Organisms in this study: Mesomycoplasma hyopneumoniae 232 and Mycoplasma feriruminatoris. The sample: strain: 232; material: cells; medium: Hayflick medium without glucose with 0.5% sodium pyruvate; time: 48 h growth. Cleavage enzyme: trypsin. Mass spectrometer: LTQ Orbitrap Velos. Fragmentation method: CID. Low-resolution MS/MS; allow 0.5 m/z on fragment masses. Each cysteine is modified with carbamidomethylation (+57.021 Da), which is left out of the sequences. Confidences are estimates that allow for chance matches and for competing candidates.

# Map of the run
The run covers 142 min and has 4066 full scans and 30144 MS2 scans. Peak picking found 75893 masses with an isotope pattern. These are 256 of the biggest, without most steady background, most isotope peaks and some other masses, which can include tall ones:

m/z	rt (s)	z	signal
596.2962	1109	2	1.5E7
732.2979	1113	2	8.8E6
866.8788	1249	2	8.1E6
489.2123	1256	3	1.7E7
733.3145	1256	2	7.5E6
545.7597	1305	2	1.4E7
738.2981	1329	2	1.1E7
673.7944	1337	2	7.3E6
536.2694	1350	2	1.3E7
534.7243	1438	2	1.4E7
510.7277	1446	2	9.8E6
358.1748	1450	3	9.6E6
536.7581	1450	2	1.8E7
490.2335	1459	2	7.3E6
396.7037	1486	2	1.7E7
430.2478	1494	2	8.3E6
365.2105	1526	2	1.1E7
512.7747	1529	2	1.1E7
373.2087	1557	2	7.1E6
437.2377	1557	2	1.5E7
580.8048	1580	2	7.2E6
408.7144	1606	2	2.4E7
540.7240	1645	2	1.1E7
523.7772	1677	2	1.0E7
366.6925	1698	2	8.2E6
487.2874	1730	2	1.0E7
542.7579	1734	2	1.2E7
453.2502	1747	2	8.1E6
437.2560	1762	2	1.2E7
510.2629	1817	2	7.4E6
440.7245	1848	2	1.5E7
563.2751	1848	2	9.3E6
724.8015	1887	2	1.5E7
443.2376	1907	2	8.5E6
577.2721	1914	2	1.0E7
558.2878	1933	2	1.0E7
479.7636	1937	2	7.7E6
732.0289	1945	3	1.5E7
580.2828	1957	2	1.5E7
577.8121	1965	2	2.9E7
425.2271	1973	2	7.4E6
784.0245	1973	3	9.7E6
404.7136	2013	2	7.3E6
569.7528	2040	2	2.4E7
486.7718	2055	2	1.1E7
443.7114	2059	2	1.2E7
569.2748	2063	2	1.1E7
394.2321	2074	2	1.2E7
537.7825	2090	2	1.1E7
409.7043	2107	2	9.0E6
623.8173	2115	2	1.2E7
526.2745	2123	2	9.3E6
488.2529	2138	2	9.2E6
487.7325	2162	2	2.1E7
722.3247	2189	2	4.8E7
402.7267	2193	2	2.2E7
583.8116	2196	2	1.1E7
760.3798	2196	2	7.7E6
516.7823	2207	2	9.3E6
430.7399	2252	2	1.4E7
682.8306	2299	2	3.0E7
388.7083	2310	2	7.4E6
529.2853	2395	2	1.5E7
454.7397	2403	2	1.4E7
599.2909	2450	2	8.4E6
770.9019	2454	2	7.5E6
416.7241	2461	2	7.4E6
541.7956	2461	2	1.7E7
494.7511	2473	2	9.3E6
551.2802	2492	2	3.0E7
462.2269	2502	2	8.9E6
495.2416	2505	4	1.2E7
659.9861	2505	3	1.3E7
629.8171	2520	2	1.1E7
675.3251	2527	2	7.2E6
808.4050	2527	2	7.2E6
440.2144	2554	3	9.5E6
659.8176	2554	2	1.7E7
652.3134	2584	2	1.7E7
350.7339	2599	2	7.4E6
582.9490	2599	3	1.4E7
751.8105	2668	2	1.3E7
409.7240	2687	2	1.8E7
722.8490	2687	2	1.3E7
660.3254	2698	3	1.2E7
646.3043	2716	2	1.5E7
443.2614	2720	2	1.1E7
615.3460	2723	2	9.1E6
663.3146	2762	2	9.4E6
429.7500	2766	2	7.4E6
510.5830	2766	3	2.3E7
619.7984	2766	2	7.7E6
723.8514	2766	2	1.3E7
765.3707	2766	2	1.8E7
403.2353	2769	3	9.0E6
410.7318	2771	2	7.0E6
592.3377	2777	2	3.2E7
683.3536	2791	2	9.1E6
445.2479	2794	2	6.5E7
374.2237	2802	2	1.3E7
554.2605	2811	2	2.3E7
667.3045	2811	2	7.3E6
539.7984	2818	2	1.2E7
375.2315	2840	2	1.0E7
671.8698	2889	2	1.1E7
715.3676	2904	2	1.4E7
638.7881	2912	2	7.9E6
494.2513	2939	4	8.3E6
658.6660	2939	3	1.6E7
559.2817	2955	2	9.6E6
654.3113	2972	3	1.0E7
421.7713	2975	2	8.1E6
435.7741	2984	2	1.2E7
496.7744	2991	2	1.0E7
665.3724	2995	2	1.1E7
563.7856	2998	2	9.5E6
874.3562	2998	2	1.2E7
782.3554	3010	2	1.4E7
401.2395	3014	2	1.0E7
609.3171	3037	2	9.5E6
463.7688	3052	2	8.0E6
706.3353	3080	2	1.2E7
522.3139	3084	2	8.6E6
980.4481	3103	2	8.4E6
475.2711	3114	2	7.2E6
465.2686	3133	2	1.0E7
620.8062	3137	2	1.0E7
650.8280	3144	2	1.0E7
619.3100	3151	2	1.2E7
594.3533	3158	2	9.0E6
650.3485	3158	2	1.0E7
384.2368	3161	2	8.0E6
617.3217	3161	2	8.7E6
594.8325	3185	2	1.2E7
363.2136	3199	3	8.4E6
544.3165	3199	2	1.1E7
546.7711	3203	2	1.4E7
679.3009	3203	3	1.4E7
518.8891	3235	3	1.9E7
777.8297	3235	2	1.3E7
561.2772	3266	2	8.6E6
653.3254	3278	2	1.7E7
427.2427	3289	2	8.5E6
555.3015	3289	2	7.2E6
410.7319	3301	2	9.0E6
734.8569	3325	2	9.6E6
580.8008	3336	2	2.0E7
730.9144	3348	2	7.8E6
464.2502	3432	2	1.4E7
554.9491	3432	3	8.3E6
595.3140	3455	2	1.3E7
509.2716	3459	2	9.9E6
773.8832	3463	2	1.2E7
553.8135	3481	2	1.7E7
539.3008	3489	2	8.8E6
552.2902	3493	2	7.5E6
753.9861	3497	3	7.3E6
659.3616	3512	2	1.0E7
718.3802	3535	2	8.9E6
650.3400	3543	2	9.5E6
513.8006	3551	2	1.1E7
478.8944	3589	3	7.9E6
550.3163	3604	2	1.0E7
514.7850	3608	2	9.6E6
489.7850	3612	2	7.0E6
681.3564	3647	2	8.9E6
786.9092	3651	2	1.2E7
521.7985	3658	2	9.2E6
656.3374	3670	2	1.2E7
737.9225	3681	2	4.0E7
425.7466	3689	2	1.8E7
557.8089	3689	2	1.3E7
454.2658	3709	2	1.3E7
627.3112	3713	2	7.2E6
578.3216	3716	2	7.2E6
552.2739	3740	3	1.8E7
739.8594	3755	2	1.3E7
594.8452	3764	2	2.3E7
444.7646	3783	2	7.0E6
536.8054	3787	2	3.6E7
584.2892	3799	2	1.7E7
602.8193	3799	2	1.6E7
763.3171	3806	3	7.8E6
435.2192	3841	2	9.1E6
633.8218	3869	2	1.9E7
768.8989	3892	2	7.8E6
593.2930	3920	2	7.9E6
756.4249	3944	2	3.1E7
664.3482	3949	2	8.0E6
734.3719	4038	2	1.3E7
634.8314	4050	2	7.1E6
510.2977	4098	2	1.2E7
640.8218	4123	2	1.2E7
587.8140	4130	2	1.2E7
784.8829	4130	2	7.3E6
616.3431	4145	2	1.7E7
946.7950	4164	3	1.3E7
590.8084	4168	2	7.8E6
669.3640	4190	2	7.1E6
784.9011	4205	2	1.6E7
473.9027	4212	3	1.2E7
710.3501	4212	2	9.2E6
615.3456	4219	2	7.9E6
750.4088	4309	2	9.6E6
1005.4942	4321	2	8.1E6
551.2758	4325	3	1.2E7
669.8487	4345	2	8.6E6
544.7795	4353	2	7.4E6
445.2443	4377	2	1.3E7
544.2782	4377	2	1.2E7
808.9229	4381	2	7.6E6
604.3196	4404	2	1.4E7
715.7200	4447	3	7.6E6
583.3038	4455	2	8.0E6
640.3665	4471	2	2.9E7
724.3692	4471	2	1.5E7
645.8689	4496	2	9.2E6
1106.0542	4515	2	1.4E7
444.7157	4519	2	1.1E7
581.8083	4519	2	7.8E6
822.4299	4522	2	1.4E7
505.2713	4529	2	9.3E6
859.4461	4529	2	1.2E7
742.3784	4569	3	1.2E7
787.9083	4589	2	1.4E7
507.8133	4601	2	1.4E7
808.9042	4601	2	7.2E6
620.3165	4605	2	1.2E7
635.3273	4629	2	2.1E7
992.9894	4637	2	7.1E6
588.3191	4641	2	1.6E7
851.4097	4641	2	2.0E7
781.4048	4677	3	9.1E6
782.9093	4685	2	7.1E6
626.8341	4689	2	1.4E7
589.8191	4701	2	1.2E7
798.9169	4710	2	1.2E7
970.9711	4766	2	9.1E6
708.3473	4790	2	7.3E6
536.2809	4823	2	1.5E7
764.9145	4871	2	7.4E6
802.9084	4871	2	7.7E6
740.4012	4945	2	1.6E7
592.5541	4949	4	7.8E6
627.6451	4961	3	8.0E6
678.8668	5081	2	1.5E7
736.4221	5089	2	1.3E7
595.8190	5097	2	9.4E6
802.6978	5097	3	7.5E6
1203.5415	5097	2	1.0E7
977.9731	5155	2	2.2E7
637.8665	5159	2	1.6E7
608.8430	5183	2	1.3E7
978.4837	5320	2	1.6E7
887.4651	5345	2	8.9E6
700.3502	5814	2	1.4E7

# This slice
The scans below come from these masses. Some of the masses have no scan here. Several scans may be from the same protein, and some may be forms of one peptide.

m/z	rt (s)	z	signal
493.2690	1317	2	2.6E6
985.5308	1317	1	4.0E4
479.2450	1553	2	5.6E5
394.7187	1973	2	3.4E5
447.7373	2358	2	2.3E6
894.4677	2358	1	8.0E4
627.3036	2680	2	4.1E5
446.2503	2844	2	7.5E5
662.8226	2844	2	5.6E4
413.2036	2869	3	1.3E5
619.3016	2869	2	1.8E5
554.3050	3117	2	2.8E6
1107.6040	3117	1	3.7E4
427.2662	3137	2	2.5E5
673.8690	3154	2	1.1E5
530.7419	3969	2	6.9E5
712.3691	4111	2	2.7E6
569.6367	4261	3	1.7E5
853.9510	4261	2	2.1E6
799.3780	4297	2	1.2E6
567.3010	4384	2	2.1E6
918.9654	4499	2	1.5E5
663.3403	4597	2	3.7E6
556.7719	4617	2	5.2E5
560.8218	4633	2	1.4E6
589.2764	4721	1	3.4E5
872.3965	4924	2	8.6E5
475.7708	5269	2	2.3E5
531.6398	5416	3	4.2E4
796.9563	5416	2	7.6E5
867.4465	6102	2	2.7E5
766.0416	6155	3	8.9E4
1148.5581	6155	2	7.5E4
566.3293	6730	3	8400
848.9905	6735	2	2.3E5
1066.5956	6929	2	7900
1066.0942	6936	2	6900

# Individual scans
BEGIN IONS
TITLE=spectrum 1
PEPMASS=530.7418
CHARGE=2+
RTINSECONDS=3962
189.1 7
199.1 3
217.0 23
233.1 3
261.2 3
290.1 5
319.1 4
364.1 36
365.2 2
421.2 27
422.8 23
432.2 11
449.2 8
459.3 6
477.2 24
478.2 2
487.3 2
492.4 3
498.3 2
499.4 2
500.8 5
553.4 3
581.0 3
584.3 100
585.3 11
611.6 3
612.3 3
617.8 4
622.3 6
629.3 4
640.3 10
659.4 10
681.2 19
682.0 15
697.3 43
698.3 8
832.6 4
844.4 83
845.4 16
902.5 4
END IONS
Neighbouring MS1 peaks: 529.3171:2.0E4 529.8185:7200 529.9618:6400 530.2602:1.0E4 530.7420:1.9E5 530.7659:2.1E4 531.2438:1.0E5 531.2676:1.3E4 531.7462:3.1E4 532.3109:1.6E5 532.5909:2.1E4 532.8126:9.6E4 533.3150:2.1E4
Best match: SEFLYMDR (confidence 99%)
Identified fragments:
189.1: a2
199.1: b2-H2O
217.0: b2
290.1: y2
364.1: b3
365.2: b3 13C
421.2: y3
422.8: y6(2+)
449.2: a4
459.3: b4-H2O
477.2: b4
478.2: b4 13C
487.3: y7(2+)
584.3: y4
585.3: y4 13C
612.3: a5
622.3: b5-H2O
640.3: b5
697.3: y5
698.3: y5 13C
844.4: y6
845.4: y6 13C

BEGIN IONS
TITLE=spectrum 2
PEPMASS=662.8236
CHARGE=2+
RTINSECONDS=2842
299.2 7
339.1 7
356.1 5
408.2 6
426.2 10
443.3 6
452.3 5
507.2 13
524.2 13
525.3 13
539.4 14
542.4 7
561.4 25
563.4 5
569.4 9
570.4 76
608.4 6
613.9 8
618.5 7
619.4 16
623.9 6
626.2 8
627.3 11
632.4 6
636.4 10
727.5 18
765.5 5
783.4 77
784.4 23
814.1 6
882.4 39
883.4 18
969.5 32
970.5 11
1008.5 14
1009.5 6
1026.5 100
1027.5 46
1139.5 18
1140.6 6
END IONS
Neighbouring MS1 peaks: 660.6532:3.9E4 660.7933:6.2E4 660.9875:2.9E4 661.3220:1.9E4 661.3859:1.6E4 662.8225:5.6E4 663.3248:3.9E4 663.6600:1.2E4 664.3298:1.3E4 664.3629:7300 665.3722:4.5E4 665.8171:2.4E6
Best match: ANIGSVEDSYAAK (confidence 99%)
Identified fragments:
299.2: b3
339.1: b4-NH3
356.1: b4
426.2: b5-NH3
443.3: b5
452.3: y4
524.2: b6-H2O
525.3: b6-NH3
539.4: y5
542.4: b6
561.4: y11-H2O(2+)
570.4: y11(2+)
618.5: y12-H2O(2+)
627.3: y12(2+)
636.4: y6-H2O
765.5: y7-H2O
783.4: y7
784.4: y7 13C
882.4: y8
883.4: y8 13C
969.5: y9
970.5: y9 13C
1008.5: y10-H2O or a10
1026.5: y10
1027.5: y10 13C
1139.5: y11
1140.6: y11 13C

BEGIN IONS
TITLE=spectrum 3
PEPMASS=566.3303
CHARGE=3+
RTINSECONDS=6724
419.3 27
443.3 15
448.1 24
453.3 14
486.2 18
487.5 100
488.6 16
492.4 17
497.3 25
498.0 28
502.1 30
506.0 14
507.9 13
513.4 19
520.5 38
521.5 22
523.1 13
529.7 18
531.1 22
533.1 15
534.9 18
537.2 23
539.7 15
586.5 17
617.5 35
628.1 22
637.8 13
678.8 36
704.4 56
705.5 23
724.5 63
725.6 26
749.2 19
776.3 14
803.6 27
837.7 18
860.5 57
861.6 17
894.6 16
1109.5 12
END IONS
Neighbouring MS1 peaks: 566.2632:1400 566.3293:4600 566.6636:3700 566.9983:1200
Best match: SLEIPAILGVSDILEK (confidence 99%)
Identified fragments:
419.3: b8(2+)
443.3: b4
448.1: b9(2+)
487.5: y9(2+)
497.3: b10(2+)
502.1: y4
617.5: y5
628.1: y12(2+)
704.4: y6
705.5: y6 13C
724.5: b7
725.6: b7 13C
749.2: y14(2+)
776.3: b15(2+)
803.6: y7
837.7: b8
860.5: y8
861.6: y8 13C
894.6: b9

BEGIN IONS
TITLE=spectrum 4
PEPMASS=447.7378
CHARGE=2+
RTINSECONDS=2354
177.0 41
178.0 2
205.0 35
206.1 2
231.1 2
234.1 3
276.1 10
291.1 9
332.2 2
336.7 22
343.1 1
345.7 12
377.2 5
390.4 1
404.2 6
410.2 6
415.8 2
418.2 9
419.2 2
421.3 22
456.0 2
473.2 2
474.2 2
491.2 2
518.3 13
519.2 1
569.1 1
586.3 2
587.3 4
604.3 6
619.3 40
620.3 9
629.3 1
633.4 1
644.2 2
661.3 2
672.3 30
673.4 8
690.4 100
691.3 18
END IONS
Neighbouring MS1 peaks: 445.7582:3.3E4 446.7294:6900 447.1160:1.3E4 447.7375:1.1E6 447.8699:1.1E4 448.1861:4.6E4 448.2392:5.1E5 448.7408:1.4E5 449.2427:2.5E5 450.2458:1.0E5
Best match: GFATNIGSK (confidence 99%)
Identified fragments:
177.0: a2
205.0: b2
234.1: y2
276.1: b3
291.1: y3
336.7: y7-H2O(2+)
345.7: y7(2+)
377.2: b4
404.2: y4
410.2: y8-H2O(2+)
491.2: b5
518.3: y5
519.2: y5 13C
587.3: b6-NH3
604.3: b6
619.3: y6
620.3: y6 13C
644.2: b7-NH3
661.3: b7
672.3: y7-H2O
673.4: y7-H2O 13C
690.4: y7
691.3: y7 13C

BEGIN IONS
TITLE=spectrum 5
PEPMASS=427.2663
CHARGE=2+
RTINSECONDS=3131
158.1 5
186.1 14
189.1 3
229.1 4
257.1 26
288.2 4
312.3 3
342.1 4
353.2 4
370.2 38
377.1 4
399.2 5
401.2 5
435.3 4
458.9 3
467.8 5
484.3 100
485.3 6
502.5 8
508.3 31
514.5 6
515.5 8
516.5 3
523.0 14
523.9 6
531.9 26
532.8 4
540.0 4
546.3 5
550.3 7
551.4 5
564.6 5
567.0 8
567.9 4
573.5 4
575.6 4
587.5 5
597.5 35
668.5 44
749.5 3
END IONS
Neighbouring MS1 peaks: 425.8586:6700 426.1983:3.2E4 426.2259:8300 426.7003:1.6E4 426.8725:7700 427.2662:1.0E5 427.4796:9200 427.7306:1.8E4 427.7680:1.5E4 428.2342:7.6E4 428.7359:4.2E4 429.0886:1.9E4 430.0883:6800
Best match: NAAIPLVR (confidence 70%); else something else (confidence 30%)
Identified fragments:
186.1: b2
229.1: a3
257.1: b3
353.2: b4-NH3
370.2: b4
484.3: y4
485.3: y4 13C
597.5: y5
668.5: y6

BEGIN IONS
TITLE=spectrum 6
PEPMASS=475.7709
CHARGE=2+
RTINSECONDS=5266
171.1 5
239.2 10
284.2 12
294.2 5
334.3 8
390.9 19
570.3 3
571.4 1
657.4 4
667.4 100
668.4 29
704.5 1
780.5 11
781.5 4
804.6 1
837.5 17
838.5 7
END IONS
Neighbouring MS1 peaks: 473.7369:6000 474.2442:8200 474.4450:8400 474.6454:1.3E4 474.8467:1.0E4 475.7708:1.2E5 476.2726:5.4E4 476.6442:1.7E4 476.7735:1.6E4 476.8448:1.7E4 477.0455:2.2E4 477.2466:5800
Best match: IGLPFEFK (confidence 99%)
Identified fragments:
171.1: b2
284.2: b3
294.2: y2
334.3: y5(2+)
390.9: y6(2+)
570.3: y4
571.4: y4 13C
657.4: b6
667.4: y5
668.4: y5 13C
780.5: y6
781.5: y6 13C
804.6: b7
837.5: y7
838.5: y7 13C

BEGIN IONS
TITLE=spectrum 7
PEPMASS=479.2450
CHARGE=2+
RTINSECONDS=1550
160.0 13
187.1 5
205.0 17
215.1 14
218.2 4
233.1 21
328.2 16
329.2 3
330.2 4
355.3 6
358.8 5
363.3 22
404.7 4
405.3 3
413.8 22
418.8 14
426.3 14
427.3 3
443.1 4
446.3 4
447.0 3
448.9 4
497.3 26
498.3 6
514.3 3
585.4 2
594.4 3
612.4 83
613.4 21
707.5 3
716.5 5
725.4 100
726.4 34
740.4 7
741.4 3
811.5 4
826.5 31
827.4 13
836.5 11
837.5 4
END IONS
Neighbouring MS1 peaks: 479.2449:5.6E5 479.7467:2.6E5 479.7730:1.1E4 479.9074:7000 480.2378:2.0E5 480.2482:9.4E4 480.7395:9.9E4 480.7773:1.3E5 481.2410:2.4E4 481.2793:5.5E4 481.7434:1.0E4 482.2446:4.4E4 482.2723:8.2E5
Best match: MTIDAAHAK (confidence 99%)
Identified fragments:
205.0: a2
215.1: b2-H2O
218.2: y2
233.1: b2
328.2: b3-H2O
355.3: y3
363.3: y7(2+)
413.8: y8(2+)
426.3: y4
427.3: y4 13C
443.1: b4-H2O
497.3: y5
498.3: y5 13C
514.3: b5-H2O
585.4: b6-H2O
594.4: y6-H2O
612.4: y6
613.4: y6 13C
707.5: y7-H2O
725.4: y7
726.4: y7 13C
740.4: b7
741.4: b7 13C
811.5: b8
826.5: y8
827.4: y8 13C

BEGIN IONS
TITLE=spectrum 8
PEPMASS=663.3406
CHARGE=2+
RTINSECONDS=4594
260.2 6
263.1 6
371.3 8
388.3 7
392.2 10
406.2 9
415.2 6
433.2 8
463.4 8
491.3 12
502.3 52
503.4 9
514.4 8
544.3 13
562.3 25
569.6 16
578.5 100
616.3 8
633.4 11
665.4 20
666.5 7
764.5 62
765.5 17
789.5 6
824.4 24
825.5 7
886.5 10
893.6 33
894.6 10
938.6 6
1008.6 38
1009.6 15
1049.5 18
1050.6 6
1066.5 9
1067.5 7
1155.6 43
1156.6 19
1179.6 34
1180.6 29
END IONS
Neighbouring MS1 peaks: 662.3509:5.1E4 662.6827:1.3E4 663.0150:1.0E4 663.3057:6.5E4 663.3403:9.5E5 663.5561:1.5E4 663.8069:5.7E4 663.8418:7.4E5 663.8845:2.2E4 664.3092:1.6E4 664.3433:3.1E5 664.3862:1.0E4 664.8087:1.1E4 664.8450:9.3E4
Best match: AVFDEVYNQIK (confidence 99%)
Identified fragments:
260.2: y2
371.3: y3-NH3
388.3: y3
415.2: b4-H2O
433.2: b4
502.3: y4
503.4: y4 13C
544.3: b5-H2O
562.3: b5
578.5: y9(2+)
665.4: y5
666.5: y5 13C
764.5: y6
765.5: y6 13C
824.4: b7
825.5: b7 13C
893.6: y7
894.6: y7 13C
938.6: b8
1008.6: y8
1009.6: y8 13C
1049.5: b9-NH3
1050.6: b9-NH3 13C
1066.5: b9
1067.5: b9 13C
1155.6: y9
1156.6: y9 13C
1179.6: b10
1180.6: b10 13C

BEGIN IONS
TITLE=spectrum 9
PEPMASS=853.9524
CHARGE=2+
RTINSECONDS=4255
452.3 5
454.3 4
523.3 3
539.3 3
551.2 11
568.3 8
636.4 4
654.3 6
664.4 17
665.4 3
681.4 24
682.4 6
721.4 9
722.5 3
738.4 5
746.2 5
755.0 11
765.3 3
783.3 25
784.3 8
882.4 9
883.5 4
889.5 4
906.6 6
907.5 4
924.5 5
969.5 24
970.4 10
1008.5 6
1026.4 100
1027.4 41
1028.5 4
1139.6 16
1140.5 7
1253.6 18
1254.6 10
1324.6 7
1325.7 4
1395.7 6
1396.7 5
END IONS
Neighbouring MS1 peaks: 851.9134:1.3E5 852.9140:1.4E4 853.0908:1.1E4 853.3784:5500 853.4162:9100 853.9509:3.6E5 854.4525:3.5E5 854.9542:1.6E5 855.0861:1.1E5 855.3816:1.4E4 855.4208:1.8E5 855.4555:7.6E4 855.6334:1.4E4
Compared with scan 2, this peptide measures about 382.26 Da heavier. Recurring here: that scan's y4, y5, y7, y8, y9, y10 and y11. Moved by the same mass: that scan's b3 to 681.4 (b7 here), b4 to 738.4 (b8 here), b6 to 924.5 (b10 here).
Best match: VVIAANIGSVEDSYAAK (confidence 99%)
Identified fragments:
452.3: y4
454.3: b5
539.3: y5
551.2: b6-NH3
568.3: b6
636.4: y6-H2O
654.3: y6
664.4: b7-NH3
665.4: b7-NH3 13C
681.4: b7
682.4: b7 13C
721.4: b8-NH3
722.5: b8-NH3 13C
738.4: b8
755.0: y15(2+)
765.3: y7-H2O
783.3: y7
784.3: y7 13C
882.4: y8
883.5: y8 13C
906.6: b10-H2O
924.5: b10
969.5: y9
970.4: y9 13C
1008.5: y10-H2O
1026.4: y10
1027.4: y10 13C
1139.6: y11
1140.5: y11 13C
1253.6: y12
1254.6: y12 13C
1324.6: y13
1325.7: y13 13C
1395.7: y14
1396.7: y14 13C

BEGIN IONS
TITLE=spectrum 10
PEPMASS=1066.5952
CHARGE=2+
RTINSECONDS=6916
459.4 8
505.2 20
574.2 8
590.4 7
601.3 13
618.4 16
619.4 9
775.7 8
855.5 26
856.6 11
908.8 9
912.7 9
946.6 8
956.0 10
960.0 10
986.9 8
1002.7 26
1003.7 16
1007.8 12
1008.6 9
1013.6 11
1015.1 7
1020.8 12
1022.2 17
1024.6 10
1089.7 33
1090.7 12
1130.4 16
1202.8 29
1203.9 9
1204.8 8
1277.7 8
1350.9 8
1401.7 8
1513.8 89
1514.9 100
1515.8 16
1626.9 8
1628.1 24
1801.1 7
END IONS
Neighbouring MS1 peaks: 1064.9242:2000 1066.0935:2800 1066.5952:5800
Best match: NINYIPDVLSFPSNLIIAK selected as M+1 (confidence 90%)
Identified fragments:
505.2: b4
590.4: a5
601.3: b5-NH3
618.4: b5
855.5: y8
856.6: y8 13C
912.7: b8-NH3
1002.7: y9
1003.7: y9 13C
1024.6: b9-H2O
1089.7: y10
1090.7: y10 13C
1202.8: y11
1203.9: y11 13C
1513.8: y14
1514.9: y14 13C
1626.9: y15
1801.1: b16

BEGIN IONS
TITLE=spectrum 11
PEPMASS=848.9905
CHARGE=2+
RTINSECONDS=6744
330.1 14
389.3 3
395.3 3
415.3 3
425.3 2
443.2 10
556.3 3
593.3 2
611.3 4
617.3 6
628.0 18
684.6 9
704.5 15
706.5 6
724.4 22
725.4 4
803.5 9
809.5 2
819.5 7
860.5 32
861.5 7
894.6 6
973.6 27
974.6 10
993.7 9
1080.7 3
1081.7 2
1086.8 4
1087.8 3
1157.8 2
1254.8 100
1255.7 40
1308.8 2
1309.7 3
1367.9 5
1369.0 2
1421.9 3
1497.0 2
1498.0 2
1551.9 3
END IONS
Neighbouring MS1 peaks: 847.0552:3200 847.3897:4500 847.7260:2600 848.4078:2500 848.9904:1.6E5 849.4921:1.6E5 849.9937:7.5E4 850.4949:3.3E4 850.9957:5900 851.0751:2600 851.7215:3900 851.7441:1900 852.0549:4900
The same neutral mass as scan 3, in a different charge state and at about the same time. The peaks in common include scan 3's b4, b7, b9, y5, y6, y7, y8 and y12(2+).
Best match: SLEIPAILGVSDILEK (confidence 99%)
Identified fragments:
330.1: b3
389.3: y3
415.3: a4
425.3: b4-H2O
443.2: b4
593.3: b6-H2O
611.3: b6
617.3: y5
628.0: y12(2+)
684.6: y13(2+)
704.5: y6
706.5: b7-H2O
724.4: b7
725.4: b7 13C
803.5: y7
809.5: a8
819.5: b8-H2O
860.5: y8
861.5: y8 13C
894.6: b9
973.6: y9
974.6: y9 13C
993.7: b10
1080.7: b11
1081.7: b11 13C
1086.8: y10
1087.8: y10 13C
1157.8: y11
1254.8: y12
1255.7: y12 13C
1308.8: b13
1367.9: y13
1369.0: y13 13C
1421.9: b14

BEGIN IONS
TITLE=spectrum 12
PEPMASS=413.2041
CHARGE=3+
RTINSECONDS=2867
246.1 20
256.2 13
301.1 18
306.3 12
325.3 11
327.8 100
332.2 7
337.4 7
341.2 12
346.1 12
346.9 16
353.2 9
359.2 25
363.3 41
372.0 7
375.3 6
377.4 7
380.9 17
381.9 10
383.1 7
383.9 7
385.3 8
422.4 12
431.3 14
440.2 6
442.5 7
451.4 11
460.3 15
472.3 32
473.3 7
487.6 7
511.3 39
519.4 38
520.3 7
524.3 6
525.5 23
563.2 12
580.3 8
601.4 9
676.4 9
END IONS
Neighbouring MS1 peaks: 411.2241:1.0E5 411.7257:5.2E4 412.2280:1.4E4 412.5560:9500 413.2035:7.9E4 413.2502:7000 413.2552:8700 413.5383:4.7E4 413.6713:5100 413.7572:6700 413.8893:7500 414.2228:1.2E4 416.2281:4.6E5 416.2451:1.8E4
Best match: YHFDQSTLAR (confidence 99%)
Identified fragments:
246.1: y2
301.1: b2
341.2: y3-H2O
346.1: b5(2+)
359.2: y3
431.3: b7-H2O(2+)
440.2: b7(2+)
460.3: y4
563.2: b4

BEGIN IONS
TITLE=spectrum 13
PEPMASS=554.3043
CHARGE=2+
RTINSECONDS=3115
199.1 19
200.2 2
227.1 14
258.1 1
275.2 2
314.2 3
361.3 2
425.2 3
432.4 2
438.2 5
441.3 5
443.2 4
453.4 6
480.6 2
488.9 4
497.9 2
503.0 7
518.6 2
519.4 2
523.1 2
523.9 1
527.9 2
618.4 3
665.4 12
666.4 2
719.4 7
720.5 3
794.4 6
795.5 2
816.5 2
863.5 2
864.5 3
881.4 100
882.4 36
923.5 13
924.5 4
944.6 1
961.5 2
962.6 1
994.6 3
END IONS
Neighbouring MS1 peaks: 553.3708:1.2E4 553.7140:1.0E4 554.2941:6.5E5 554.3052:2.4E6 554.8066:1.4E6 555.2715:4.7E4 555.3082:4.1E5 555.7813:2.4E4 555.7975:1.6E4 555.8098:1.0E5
Best match: LISELNYQK (confidence 99%)
Identified fragments:
199.1: a2
227.1: b2
275.2: y2
314.2: b3
425.2: b4-H2O
438.2: y3
441.3: y7(2+)
443.2: b4
488.9: y8-H2O(2+)
665.4: y5
666.4: y5 13C
794.4: y6
795.5: y6 13C
863.5: y7-H2O
864.5: y7-NH3
881.4: y7
882.4: y7 13C
961.5: b8
962.6: b8 13C
994.6: y8

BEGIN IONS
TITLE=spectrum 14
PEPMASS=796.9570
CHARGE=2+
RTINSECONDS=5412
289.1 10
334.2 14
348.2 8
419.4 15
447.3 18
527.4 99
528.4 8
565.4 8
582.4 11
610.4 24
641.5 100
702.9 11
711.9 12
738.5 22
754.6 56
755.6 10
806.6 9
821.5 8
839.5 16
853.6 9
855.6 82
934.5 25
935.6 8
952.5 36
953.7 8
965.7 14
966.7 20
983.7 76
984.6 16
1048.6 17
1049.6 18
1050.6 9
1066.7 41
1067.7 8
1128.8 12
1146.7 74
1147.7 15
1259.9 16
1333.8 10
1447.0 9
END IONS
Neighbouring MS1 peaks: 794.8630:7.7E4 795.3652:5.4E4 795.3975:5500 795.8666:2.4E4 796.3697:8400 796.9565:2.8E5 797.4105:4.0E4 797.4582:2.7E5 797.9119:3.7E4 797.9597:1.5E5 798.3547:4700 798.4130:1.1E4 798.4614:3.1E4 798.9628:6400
Best match: VAYLYQTLNPGLLK (confidence 99%)
Identified fragments:
334.2: b3
419.4: a4
447.3: b4
527.4: y5
528.4: y5 13C
582.4: a5
610.4: b5
641.5: y6
711.9: y12(2+)
738.5: b6
754.6: y7
755.6: y7 13C
821.5: b7-H2O
839.5: b7
855.6: y8
934.5: b8-H2O
952.5: b8
953.7: b8 13C
965.7: y9-H2O
966.7: y9-NH3
983.7: y9
984.6: y9 13C
1048.6: b9-H2O
1049.6: b9-NH3
1050.6: b9-NH3 13C
1066.7: b9
1067.7: b9 13C
1128.8: y10-H2O
1146.7: y10
1147.7: y10 13C
1259.9: y11
1333.8: b12
1447.0: b13

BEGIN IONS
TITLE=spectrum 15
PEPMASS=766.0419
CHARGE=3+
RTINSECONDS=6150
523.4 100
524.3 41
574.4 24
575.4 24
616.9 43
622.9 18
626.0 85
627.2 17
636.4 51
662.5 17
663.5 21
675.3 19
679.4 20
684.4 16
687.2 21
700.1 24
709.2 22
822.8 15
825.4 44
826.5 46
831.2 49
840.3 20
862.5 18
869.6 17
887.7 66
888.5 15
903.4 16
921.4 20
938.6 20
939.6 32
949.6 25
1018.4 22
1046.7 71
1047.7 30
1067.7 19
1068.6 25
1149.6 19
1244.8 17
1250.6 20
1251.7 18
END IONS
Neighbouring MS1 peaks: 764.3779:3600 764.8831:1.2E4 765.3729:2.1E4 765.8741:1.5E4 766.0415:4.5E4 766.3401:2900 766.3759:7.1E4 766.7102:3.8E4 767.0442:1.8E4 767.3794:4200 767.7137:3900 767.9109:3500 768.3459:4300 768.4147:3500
Best match: QDQNNSSFLDTPSLLIDFNK (confidence 90%)
Identified fragments:
523.4: y4
524.3: y4 13C
574.4: y10(2+)
575.4: b10(2+)
616.9: b11-H2O(2+)
622.9: y11-H2O(2+)
626.0: b11(2+)
636.4: y5
687.2: b6
831.2: b15(2+)
862.5: y7
887.7: b16(2+)
903.4: b8-H2O
921.4: b8
949.6: y8
1046.7: y9
1047.7: y9 13C
1149.6: b10
1250.6: b11
1251.7: b11 13C

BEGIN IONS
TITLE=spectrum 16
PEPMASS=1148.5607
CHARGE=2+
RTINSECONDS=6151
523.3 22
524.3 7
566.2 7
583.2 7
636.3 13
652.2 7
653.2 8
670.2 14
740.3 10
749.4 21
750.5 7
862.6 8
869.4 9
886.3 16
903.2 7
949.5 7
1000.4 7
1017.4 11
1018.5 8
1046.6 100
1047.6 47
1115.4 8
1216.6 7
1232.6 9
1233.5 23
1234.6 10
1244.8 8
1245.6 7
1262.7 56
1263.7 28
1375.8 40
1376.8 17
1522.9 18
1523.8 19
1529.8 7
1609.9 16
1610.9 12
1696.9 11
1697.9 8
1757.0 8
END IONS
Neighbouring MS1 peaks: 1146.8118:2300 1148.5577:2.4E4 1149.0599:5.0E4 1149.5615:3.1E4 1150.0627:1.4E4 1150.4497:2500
The same neutral mass as scan 15, at another charge and at about the same time. Recurring here: scan 15's y4, y5, y7, y8 and y9.
Best match: QDQNNSSFLDTPSLLIDFNK (confidence 99%)
Identified fragments:
523.3: y4
524.3: y4 13C
583.2: b5-NH3
636.3: y5
670.2: b6-NH3
749.4: y6
750.5: y6 13C
862.6: y7
949.5: y8
1017.4: b9-NH3
1018.5: b9-NH3 13C
1046.6: y9
1047.6: y9 13C
1232.6: b11-H2O
1233.5: b11-NH3
1234.6: b11-NH3 13C
1244.8: y11-H2O
1262.7: y11
1263.7: y11 13C
1375.8: y12
1376.8: y12 13C
1522.9: y13
1523.8: y13 13C
1529.8: b14-H2O
1609.9: y14
1610.9: y14 13C
1696.9: y15
1697.9: y15 13C

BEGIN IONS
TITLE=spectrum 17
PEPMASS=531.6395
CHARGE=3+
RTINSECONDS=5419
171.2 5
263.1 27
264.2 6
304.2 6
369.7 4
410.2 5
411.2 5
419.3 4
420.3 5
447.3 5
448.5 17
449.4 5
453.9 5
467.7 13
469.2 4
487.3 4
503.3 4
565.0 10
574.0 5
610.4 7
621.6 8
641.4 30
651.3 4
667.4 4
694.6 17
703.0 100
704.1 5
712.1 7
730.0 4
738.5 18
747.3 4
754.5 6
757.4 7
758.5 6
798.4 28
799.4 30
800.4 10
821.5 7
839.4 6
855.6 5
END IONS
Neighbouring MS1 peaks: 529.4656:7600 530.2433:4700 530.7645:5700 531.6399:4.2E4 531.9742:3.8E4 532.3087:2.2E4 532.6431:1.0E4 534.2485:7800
The same neutral mass as scan 14, in a different charge state and at about the same time. Shared peaks include scan 14's b4, b5, b7, y6, y7, y8 and y12(2+).
Best match: VAYLYQTLNPGLLK (confidence 99%)
Identified fragments:
171.2: b2
447.3: b4
467.7: b8-H2O(2+)
565.0: y10-H2O(2+)
610.4: b5
621.6: y11-H2O(2+)
641.4: y6
667.4: b12(2+)
703.0: y12-H2O(2+)
712.1: y12(2+)
738.5: b6 or y13-H2O(2+)
754.5: y7
839.4: b7
855.6: y8

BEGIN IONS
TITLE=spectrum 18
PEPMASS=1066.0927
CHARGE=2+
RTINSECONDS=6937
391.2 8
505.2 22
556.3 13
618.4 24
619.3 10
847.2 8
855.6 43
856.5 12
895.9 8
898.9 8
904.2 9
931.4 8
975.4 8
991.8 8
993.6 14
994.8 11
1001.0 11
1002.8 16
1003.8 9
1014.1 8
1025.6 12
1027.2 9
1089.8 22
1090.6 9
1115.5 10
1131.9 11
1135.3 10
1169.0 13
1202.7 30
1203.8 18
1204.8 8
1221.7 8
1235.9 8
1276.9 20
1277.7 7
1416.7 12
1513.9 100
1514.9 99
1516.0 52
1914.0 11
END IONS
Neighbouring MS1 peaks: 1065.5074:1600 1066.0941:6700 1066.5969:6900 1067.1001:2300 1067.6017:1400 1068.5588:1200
Best match: NINYIPDVLSFPSNLIIAK (confidence 99%)
Identified fragments:
505.2: b4
618.4: b5
619.3: b5 13C
855.6: y8
856.5: y8 13C
895.9: y16(2+)
1002.8: y9
1003.8: y9 13C
1025.6: b9-NH3
1089.8: y10
1090.6: y10 13C
1202.7: y11
1203.8: y11 13C
1276.9: b11
1416.7: y13
1513.9: y14
1514.9: y14 13C
1914.0: b17

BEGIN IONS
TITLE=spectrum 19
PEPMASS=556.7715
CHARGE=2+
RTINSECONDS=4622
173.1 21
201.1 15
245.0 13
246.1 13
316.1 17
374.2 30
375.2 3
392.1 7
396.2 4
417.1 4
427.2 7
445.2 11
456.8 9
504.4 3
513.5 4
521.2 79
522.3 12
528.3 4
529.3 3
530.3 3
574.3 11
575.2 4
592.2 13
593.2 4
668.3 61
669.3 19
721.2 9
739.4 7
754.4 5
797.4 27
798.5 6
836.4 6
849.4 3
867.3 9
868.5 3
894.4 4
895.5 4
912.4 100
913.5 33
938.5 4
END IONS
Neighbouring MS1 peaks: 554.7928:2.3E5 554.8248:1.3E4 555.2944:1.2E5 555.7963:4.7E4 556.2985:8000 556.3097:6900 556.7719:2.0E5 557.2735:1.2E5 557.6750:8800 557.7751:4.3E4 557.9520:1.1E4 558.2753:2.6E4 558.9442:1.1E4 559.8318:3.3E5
Best match: SLDEFFQAR (confidence 99%)
Identified fragments:
173.1: a2
201.1: b2
246.1: y2
316.1: b3
374.2: y3
375.2: y3 13C
417.1: a4
427.2: b4-H2O
445.2: b4
456.8: y7(2+)
521.2: y4
522.3: y4 13C
574.3: b5-H2O
592.2: b5
593.2: b5 13C
668.3: y5
669.3: y5 13C
721.2: b6-H2O
739.4: b6
797.4: y6
798.5: y6 13C
849.4: b7-H2O
867.3: b7
868.5: b7 13C
894.4: y7-H2O
912.4: y7
913.5: y7 13C
938.5: b8

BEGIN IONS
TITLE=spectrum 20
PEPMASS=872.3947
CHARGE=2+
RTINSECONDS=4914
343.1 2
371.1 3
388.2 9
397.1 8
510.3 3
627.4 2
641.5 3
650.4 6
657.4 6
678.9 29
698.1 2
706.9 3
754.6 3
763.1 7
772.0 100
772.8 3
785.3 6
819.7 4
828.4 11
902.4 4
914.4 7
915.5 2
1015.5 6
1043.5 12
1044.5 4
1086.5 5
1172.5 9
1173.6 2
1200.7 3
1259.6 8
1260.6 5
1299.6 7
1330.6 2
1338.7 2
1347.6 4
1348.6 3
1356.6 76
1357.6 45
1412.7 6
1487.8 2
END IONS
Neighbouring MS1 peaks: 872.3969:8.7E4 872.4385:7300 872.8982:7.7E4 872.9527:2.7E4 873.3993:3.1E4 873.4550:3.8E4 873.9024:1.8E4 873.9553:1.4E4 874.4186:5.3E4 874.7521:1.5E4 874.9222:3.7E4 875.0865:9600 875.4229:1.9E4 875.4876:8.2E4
Best match: SNWPSEEEQFLSYK (confidence 99%)
Identified fragments:
371.1: b3-NH3
388.2: b3
397.1: y3
510.3: y4
657.4: y5
678.9: y11(2+)
772.0: y12(2+)
785.3: y6
914.4: y7
915.5: y7 13C
1043.5: y8
1044.5: y8 13C
1172.5: y9
1173.6: y9 13C
1259.6: y10
1260.6: y10 13C
1330.6: b11-NH3
1338.7: y11-H2O
1347.6: b11
1348.6: b11 13C
1356.6: y11
1357.6: y11 13C

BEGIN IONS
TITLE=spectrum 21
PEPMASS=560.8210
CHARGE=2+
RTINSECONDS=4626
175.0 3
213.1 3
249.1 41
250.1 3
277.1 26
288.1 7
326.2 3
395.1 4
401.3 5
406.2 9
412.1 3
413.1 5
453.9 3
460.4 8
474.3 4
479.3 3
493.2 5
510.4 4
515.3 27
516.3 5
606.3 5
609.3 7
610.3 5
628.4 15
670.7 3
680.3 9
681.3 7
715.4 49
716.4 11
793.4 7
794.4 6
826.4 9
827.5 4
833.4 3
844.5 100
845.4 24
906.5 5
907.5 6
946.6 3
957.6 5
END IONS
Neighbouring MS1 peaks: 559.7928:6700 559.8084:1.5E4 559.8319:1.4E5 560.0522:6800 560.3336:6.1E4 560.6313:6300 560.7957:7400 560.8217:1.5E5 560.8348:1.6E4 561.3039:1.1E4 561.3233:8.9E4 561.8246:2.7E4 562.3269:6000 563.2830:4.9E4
Best match: YLESLNLIR (confidence 99%)
Identified fragments:
175.0: y1
249.1: a2
277.1: b2
288.1: y2
401.3: y3
406.2: b3
479.3: y8(2+)
493.2: b4
515.3: y4
516.3: y4 13C
606.3: b5
628.4: y5
715.4: y6
716.4: y6 13C
826.4: y7-H2O
833.4: b7
844.5: y7
845.4: y7 13C
946.6: b8
957.6: y8

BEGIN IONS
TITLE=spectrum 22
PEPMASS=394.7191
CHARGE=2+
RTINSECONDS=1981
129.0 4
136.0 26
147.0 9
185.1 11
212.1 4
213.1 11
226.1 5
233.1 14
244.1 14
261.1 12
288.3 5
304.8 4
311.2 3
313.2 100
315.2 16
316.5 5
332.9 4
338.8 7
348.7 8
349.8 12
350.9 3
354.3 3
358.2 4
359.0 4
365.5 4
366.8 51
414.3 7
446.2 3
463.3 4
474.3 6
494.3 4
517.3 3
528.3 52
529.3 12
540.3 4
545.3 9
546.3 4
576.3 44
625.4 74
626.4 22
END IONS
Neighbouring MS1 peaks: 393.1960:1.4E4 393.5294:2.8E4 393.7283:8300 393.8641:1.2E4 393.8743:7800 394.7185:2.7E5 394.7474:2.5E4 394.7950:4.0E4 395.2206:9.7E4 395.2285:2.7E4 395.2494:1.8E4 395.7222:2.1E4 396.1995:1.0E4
Best match: YPNVAPK (confidence 99%)
Identified fragments:
129.0: y1-H2O
147.0: y1
226.1: y2-H2O
233.1: a2
244.1: y2
261.1: b2
313.2: y6(2+)
315.2: y3
358.2: b3-NH3
414.3: y4
446.2: a4
474.3: b4
528.3: y5
529.3: y5 13C
545.3: b5
546.3: b5 13C
625.4: y6
626.4: y6 13C

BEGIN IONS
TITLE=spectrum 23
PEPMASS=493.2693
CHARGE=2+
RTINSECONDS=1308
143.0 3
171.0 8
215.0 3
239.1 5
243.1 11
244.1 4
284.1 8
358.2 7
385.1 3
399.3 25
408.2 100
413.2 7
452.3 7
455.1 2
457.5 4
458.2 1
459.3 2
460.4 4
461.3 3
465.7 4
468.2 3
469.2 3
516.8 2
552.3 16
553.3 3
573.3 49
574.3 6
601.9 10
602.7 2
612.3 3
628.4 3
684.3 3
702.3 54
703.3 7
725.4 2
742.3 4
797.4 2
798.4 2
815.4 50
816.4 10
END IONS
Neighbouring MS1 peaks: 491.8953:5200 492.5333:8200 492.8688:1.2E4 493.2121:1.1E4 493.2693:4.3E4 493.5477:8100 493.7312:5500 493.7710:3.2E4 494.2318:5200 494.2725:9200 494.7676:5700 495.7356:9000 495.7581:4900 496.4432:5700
Best match: AVIESQNPK (confidence 99%)
Identified fragments:
143.0: a2
171.0: b2
284.1: b3
358.2: y3
399.3: y7-H2O(2+)
408.2: y7(2+)
413.2: b4
468.2: y4-H2O
469.2: y4-NH3
573.3: y5
574.3: y5 13C
628.4: b6
684.3: y6-H2O
702.3: y6
703.3: y6 13C
725.4: b7-NH3
742.3: b7
797.4: y7-H2O
815.4: y7
816.4: y7 13C

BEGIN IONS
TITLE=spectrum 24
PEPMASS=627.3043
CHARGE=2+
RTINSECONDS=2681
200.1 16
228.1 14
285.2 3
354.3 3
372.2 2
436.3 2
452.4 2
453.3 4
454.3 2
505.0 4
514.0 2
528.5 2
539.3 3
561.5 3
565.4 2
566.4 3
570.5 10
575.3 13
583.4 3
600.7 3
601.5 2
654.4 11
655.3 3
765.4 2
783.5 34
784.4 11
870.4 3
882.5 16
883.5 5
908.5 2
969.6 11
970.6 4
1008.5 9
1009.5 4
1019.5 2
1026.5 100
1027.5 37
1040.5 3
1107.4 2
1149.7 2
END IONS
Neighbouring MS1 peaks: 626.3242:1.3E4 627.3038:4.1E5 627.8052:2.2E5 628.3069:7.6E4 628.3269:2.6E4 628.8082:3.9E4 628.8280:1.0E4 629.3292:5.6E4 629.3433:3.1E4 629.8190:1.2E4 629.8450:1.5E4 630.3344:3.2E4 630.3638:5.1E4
Against scan 2, the neutral mass is about 71.04 Da lighter. Shared peaks include scan 2's y4, y5, y7, y8, y9, y10 and y11(2+). Moved by the same mass: that scan's b3 to 228.1 (b2 here), b4 to 285.2 (b3 here), b5 to 372.2 (b4 here).
Best match: NIGSVEDSYAAK (confidence 99%)
Identified fragments:
200.1: a2 or y2-H2O
228.1: b2
285.2: b3
354.3: b4-H2O
372.2: b4
452.4: y4
453.3: b5-H2O
514.0: y10(2+)
539.3: y5
561.5: y11-H2O(2+)
570.5: y11(2+)
583.4: b6-NH3
654.4: y6
655.3: y6 13C
765.4: y7-H2O
783.5: y7
882.5: y8
883.5: y8 13C
969.6: y9
970.6: y9 13C
1008.5: y10-H2O or a10
1019.5: b10-NH3
1026.5: y10
1027.5: y10 13C
1107.4: b11

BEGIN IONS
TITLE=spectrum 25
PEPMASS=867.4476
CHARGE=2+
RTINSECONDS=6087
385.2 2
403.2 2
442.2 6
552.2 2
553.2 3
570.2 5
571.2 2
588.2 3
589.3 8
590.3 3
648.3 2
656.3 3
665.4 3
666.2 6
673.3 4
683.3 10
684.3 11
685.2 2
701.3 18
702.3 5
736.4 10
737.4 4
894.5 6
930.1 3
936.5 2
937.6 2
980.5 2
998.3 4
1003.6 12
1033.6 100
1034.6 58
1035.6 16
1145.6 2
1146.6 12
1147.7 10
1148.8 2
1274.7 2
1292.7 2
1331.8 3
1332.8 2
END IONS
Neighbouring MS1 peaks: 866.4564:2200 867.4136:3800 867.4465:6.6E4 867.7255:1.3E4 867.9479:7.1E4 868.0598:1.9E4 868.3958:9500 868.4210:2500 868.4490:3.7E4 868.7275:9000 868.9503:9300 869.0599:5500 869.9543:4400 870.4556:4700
Best match: TGEDGQIPSLFFGPLR (confidence 99%)
Identified fragments:
403.2: b4
442.2: y4
570.2: b6-H2O
588.2: b6
589.3: y5
590.3: y5 13C
673.3: a7
683.3: b7-H2O
684.3: b7-NH3
685.2: b7-NH3 13C
701.3: b7
702.3: b7 13C
736.4: y6
737.4: y6 13C
936.5: y8
980.5: b10-H2O
1033.6: y9
1034.6: y9 13C
1145.6: b11
1146.6: y10
1147.7: y10 13C
1292.7: b12
1331.8: y12
1332.8: y12 13C

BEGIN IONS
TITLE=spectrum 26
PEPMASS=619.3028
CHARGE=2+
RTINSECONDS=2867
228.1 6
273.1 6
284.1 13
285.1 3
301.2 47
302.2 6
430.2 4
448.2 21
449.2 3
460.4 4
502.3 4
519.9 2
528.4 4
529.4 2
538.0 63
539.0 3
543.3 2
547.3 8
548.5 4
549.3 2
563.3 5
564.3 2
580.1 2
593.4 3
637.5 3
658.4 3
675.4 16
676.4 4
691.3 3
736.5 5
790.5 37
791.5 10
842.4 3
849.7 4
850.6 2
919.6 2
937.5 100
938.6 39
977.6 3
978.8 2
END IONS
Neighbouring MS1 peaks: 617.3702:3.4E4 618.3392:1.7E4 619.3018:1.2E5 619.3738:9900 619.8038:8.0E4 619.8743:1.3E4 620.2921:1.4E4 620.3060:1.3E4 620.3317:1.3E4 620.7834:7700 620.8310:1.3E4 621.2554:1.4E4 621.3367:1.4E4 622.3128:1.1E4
The same neutral mass as scan 12, in a different charge state and at about the same time. Shared peaks include that scan's b2, b4 and y4.
Best match: YHFDQSTLAR (confidence 99%)
Identified fragments:
228.1: y2-H2O
273.1: a2
284.1: b2-NH3
301.2: b2
430.2: b3-H2O
448.2: b3
449.2: b3 13C
460.4: y4
538.0: y9(2+)
547.3: y5
548.5: y5 13C
563.3: b4
564.3: b4 13C
658.4: y6-NH3
675.4: y6
676.4: y6 13C
691.3: b5
790.5: y7
791.5: y7 13C
919.6: y8-H2O
937.5: y8
938.6: y8 13C

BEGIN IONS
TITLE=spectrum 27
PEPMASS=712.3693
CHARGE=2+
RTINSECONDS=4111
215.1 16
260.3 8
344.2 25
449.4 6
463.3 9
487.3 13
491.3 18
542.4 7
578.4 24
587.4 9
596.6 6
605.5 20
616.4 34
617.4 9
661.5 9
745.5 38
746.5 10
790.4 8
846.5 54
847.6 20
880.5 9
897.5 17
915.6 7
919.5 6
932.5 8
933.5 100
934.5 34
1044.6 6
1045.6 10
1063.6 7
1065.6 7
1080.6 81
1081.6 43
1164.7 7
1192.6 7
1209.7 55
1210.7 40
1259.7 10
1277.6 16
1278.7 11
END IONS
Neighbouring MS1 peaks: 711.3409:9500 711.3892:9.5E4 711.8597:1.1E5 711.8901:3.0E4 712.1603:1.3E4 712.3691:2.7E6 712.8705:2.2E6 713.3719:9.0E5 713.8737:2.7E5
Best match: TLEFSTEEQVIK (confidence 99%)
Identified fragments:
215.1: b2
260.3: y2
344.2: b3
463.3: a4
487.3: y4
491.3: b4
578.4: b5
605.5: y10(2+)
616.4: y5
617.4: y5 13C
745.5: y6
746.5: y6 13C
790.4: b7-H2O
846.5: y7
847.6: y7 13C
915.6: y8-H2O
919.5: b8-H2O
933.5: y8
934.5: y8 13C
1063.6: y9-NH3
1065.6: b9
1080.6: y9
1081.6: y9 13C
1164.7: b10
1192.6: y10-NH3
1209.7: y10
1210.7: y10 13C
1259.7: b11-H2O
1277.6: b11
1278.7: b11 13C

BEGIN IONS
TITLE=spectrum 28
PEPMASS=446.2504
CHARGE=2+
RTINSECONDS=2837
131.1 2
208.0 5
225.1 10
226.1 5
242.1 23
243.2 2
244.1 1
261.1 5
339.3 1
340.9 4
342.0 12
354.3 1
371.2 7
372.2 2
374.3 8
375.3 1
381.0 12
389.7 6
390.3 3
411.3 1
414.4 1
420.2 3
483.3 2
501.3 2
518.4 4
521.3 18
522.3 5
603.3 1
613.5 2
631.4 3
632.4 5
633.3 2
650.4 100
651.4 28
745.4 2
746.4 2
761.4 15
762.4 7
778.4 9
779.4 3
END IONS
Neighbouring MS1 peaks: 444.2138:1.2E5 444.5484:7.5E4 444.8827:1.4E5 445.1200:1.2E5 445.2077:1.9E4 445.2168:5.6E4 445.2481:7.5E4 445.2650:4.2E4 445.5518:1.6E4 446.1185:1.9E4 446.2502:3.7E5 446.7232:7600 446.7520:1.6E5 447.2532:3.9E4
Best match: LQEFLNK (confidence 95%)
Identified fragments:
225.1: b2-NH3
242.1: b2
261.1: y2
371.2: b3
372.2: b3 13C
374.3: y3
375.3: y3 13C
381.0: y6-H2O(2+)
389.7: y6(2+)
501.3: b4-NH3
518.4: b4
521.3: y4
522.3: y4 13C
631.4: b5
632.4: y5-H2O
650.4: y5
651.4: y5 13C
745.4: b6
761.4: y6-NH3
762.4: y6-NH3 13C
778.4: y6
779.4: y6 13C

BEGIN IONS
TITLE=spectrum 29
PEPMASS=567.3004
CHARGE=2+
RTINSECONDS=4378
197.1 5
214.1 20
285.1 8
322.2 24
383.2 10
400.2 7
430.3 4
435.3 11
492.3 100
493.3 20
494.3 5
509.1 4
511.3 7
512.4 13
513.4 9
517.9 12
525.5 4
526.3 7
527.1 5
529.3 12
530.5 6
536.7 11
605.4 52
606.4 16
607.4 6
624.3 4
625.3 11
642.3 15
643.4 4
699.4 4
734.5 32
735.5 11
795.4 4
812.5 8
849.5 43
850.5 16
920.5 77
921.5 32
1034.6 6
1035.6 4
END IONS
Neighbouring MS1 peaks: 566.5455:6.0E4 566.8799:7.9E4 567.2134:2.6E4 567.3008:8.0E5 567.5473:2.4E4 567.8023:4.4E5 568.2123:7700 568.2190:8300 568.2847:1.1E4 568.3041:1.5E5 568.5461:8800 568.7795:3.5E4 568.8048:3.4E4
Best match: VNADEIGLFR (confidence 99%)
Identified fragments:
197.1: b2-NH3
214.1: b2
285.1: b3
322.2: y2
383.2: b4-NH3
400.2: b4
435.3: y3
492.3: y4
493.3: y4 13C
511.3: b5-H2O
517.9: y9(2+)
529.3: b5
605.4: y5
606.4: y5 13C
624.3: b6-H2O
625.3: b6-NH3
642.3: b6
643.4: b6 13C
699.4: b7
734.5: y6
735.5: y6 13C
795.4: b8-NH3
812.5: b8
849.5: y7
850.5: y7 13C
920.5: y8
921.5: y8 13C
1034.6: y9
1035.6: y9 13C

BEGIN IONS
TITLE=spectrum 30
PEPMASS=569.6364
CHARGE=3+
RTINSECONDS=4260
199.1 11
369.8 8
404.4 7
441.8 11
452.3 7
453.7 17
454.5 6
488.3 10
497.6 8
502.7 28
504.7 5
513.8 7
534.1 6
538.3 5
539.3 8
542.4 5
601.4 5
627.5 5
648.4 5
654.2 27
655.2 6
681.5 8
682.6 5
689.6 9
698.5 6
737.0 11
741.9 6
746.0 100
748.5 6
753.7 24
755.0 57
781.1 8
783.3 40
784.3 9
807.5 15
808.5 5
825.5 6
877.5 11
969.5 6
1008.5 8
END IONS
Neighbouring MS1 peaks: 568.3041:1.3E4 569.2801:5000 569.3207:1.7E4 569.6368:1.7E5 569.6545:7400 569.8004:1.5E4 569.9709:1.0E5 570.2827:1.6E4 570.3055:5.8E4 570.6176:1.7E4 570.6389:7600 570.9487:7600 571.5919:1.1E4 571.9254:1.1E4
The same neutral mass as scan 9, at another charge and at about the same time. Shared peaks include scan 9's b7, y4, y5, y6, y7, y9 and y15(2+).
Best match: VVIAANIGSVEDSYAAK (confidence 99%)
Identified fragments:
199.1: b2
369.8: b8(2+)
404.4: b9-H2O(2+)
441.8: y8(2+)
452.3: y4
453.7: b10-H2O(2+)
504.7: y10-H2O(2+)
513.8: y10(2+)
539.3: y5
627.5: y12(2+)
654.2: y6
655.2: y6 13C
681.5: b7
689.6: y14-H2O(2+)
698.5: y14(2+)
755.0: y15(2+)
781.1: b16(2+)
783.3: y7
784.3: y7 13C
807.5: b9-H2O
825.5: b9
969.5: y9
1008.5: y10-H2O

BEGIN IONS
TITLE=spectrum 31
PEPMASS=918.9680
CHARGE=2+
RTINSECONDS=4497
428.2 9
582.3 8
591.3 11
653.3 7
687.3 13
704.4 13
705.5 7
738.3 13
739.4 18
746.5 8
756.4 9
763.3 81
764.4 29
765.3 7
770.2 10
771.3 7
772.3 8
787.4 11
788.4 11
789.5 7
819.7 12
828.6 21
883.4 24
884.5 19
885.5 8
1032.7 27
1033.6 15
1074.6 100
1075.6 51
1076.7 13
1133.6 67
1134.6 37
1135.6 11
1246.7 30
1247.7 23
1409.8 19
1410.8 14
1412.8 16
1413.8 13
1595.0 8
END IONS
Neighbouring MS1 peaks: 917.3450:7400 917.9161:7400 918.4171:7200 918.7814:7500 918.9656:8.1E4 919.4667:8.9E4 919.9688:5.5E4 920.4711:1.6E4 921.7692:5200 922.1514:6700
Best match: no peptide assigned

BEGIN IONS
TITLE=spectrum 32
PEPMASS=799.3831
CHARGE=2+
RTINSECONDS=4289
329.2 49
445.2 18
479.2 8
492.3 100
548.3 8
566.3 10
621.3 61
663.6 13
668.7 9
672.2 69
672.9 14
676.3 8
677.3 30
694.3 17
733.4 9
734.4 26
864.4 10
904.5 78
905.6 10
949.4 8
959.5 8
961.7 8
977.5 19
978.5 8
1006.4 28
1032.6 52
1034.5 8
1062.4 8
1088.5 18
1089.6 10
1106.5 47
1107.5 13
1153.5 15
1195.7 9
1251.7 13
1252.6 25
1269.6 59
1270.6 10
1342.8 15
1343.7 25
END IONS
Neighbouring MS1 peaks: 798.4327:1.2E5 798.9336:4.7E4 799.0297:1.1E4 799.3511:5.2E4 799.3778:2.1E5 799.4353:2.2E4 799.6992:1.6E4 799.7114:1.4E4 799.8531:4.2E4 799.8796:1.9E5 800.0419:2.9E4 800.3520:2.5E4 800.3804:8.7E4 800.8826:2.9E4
Best match: DETGYQLGLEYPGR (confidence 90%)
Identified fragments:
329.2: y3
492.3: y4
548.3: b5-H2O
566.3: b5
621.3: y5
676.3: b6-H2O
677.3: y12(2+) or b6-NH3
694.3: b6
734.4: y6
864.4: b8
904.5: y8
905.6: y8 13C
959.5: b9-H2O
977.5: b9
978.5: b9 13C
1032.6: y9
1088.5: b10-H2O
1089.6: b10-H2O 13C
1106.5: b10
1107.5: b10 13C
1195.7: y10
1252.6: y11
1269.6: b11
1270.6: b11 13C

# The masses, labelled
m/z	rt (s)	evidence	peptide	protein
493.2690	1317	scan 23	AVIESQNPK	ptsI
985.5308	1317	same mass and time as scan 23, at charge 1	AVIESQNPK	ptsI
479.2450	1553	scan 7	MTIDAAHAK	ptsI
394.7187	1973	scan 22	YPNVAPK	ptsI
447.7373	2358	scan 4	GFATNIGSK	ptsI
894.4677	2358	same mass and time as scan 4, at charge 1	GFATNIGSK	ptsI
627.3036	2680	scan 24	NIGSVEDSYAAK	ptsI
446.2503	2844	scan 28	LQEFLNK	ptsI
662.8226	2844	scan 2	ANIGSVEDSYAAK	ptsI
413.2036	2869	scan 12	YHFDQSTLAR	ABC transporter permease (A0A223MB07)
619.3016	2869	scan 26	YHFDQSTLAR	ABC transporter permease (A0A223MB07)
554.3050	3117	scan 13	LISELNYQK	ptsI
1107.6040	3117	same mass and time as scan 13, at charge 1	LISELNYQK	ptsI
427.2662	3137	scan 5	NAAIPLVR (uncertain)	ABC transporter permease (A0A223MB07), if the peptide is right
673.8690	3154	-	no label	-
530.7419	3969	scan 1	SEFLYMDR	ptsI
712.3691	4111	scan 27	TLEFSTEEQVIK	ptsI
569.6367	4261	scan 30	VVIAANIGSVEDSYAAK	ptsI
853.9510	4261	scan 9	VVIAANIGSVEDSYAAK	ptsI
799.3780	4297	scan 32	DETGYQLGLEYPGR	mhp275
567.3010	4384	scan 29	VNADEIGLFR	ptsI
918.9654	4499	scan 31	no label	-
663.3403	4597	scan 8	AVFDEVYNQIK	ptsI
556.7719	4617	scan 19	SLDEFFQAR	ptsI
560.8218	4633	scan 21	YLESLNLIR	ptsI
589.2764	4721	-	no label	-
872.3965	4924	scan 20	SNWPSEEEQFLSYK	ptsI
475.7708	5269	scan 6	IGLPFEFK	ABC transporter permease (A0A223MB07)
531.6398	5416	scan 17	VAYLYQTLNPGLLK	ptsI
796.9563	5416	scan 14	VAYLYQTLNPGLLK	ptsI
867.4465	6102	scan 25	TGEDGQIPSLFFGPLR	ABC transporter permease (A0A223MB07)
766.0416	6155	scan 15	QDQNNSSFLDTPSLLIDFNK	mhp275
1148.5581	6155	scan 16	QDQNNSSFLDTPSLLIDFNK	mhp275
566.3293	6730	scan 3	SLEIPAILGVSDILEK	ptsI
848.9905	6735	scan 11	SLEIPAILGVSDILEK	ptsI
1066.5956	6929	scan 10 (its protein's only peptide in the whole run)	NINYIPDVLSFPSNLIIAK selected as M+1	ybeY (rests on one peptide)
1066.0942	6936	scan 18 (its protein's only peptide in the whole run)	NINYIPDVLSFPSNLIIAK	ybeY (rests on one peptide)

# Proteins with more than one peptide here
- Scans 1, 2, 3, 4, 7, 8, 9, 11, 13, 14, 17, 19, 20, 21, 22, 23, 24, 27, 28, 29 and 30: 18 peptides of Phosphoenolpyruvate-protein phosphotransferase (ptsI, Q600I5, Mesomycoplasma hyopneumoniae). These scans cover residues 180-188, 198-213, 255-261, 271-287, 289-329, 397-416, 419-425, 474-487, 491-499, 540-548 and 556-576 of its 578 residues.
- Scans 6, 12, 25 and 26: 3 peptides of ABC transporter permease (dppB_2, A0A223MB07, Mesomycoplasma hyopneumoniae). These scans cover residues 60-69, 88-103 and 165-172 of its 346 residues. Scan 5 may belong here too.
- Scans 15, 16 and 32: 2 peptides of Uncharacterized protein (mhp275, Q601C7, Mesomycoplasma hyopneumoniae). These scans cover residues 273-286 and 311-330 of its 460 residues.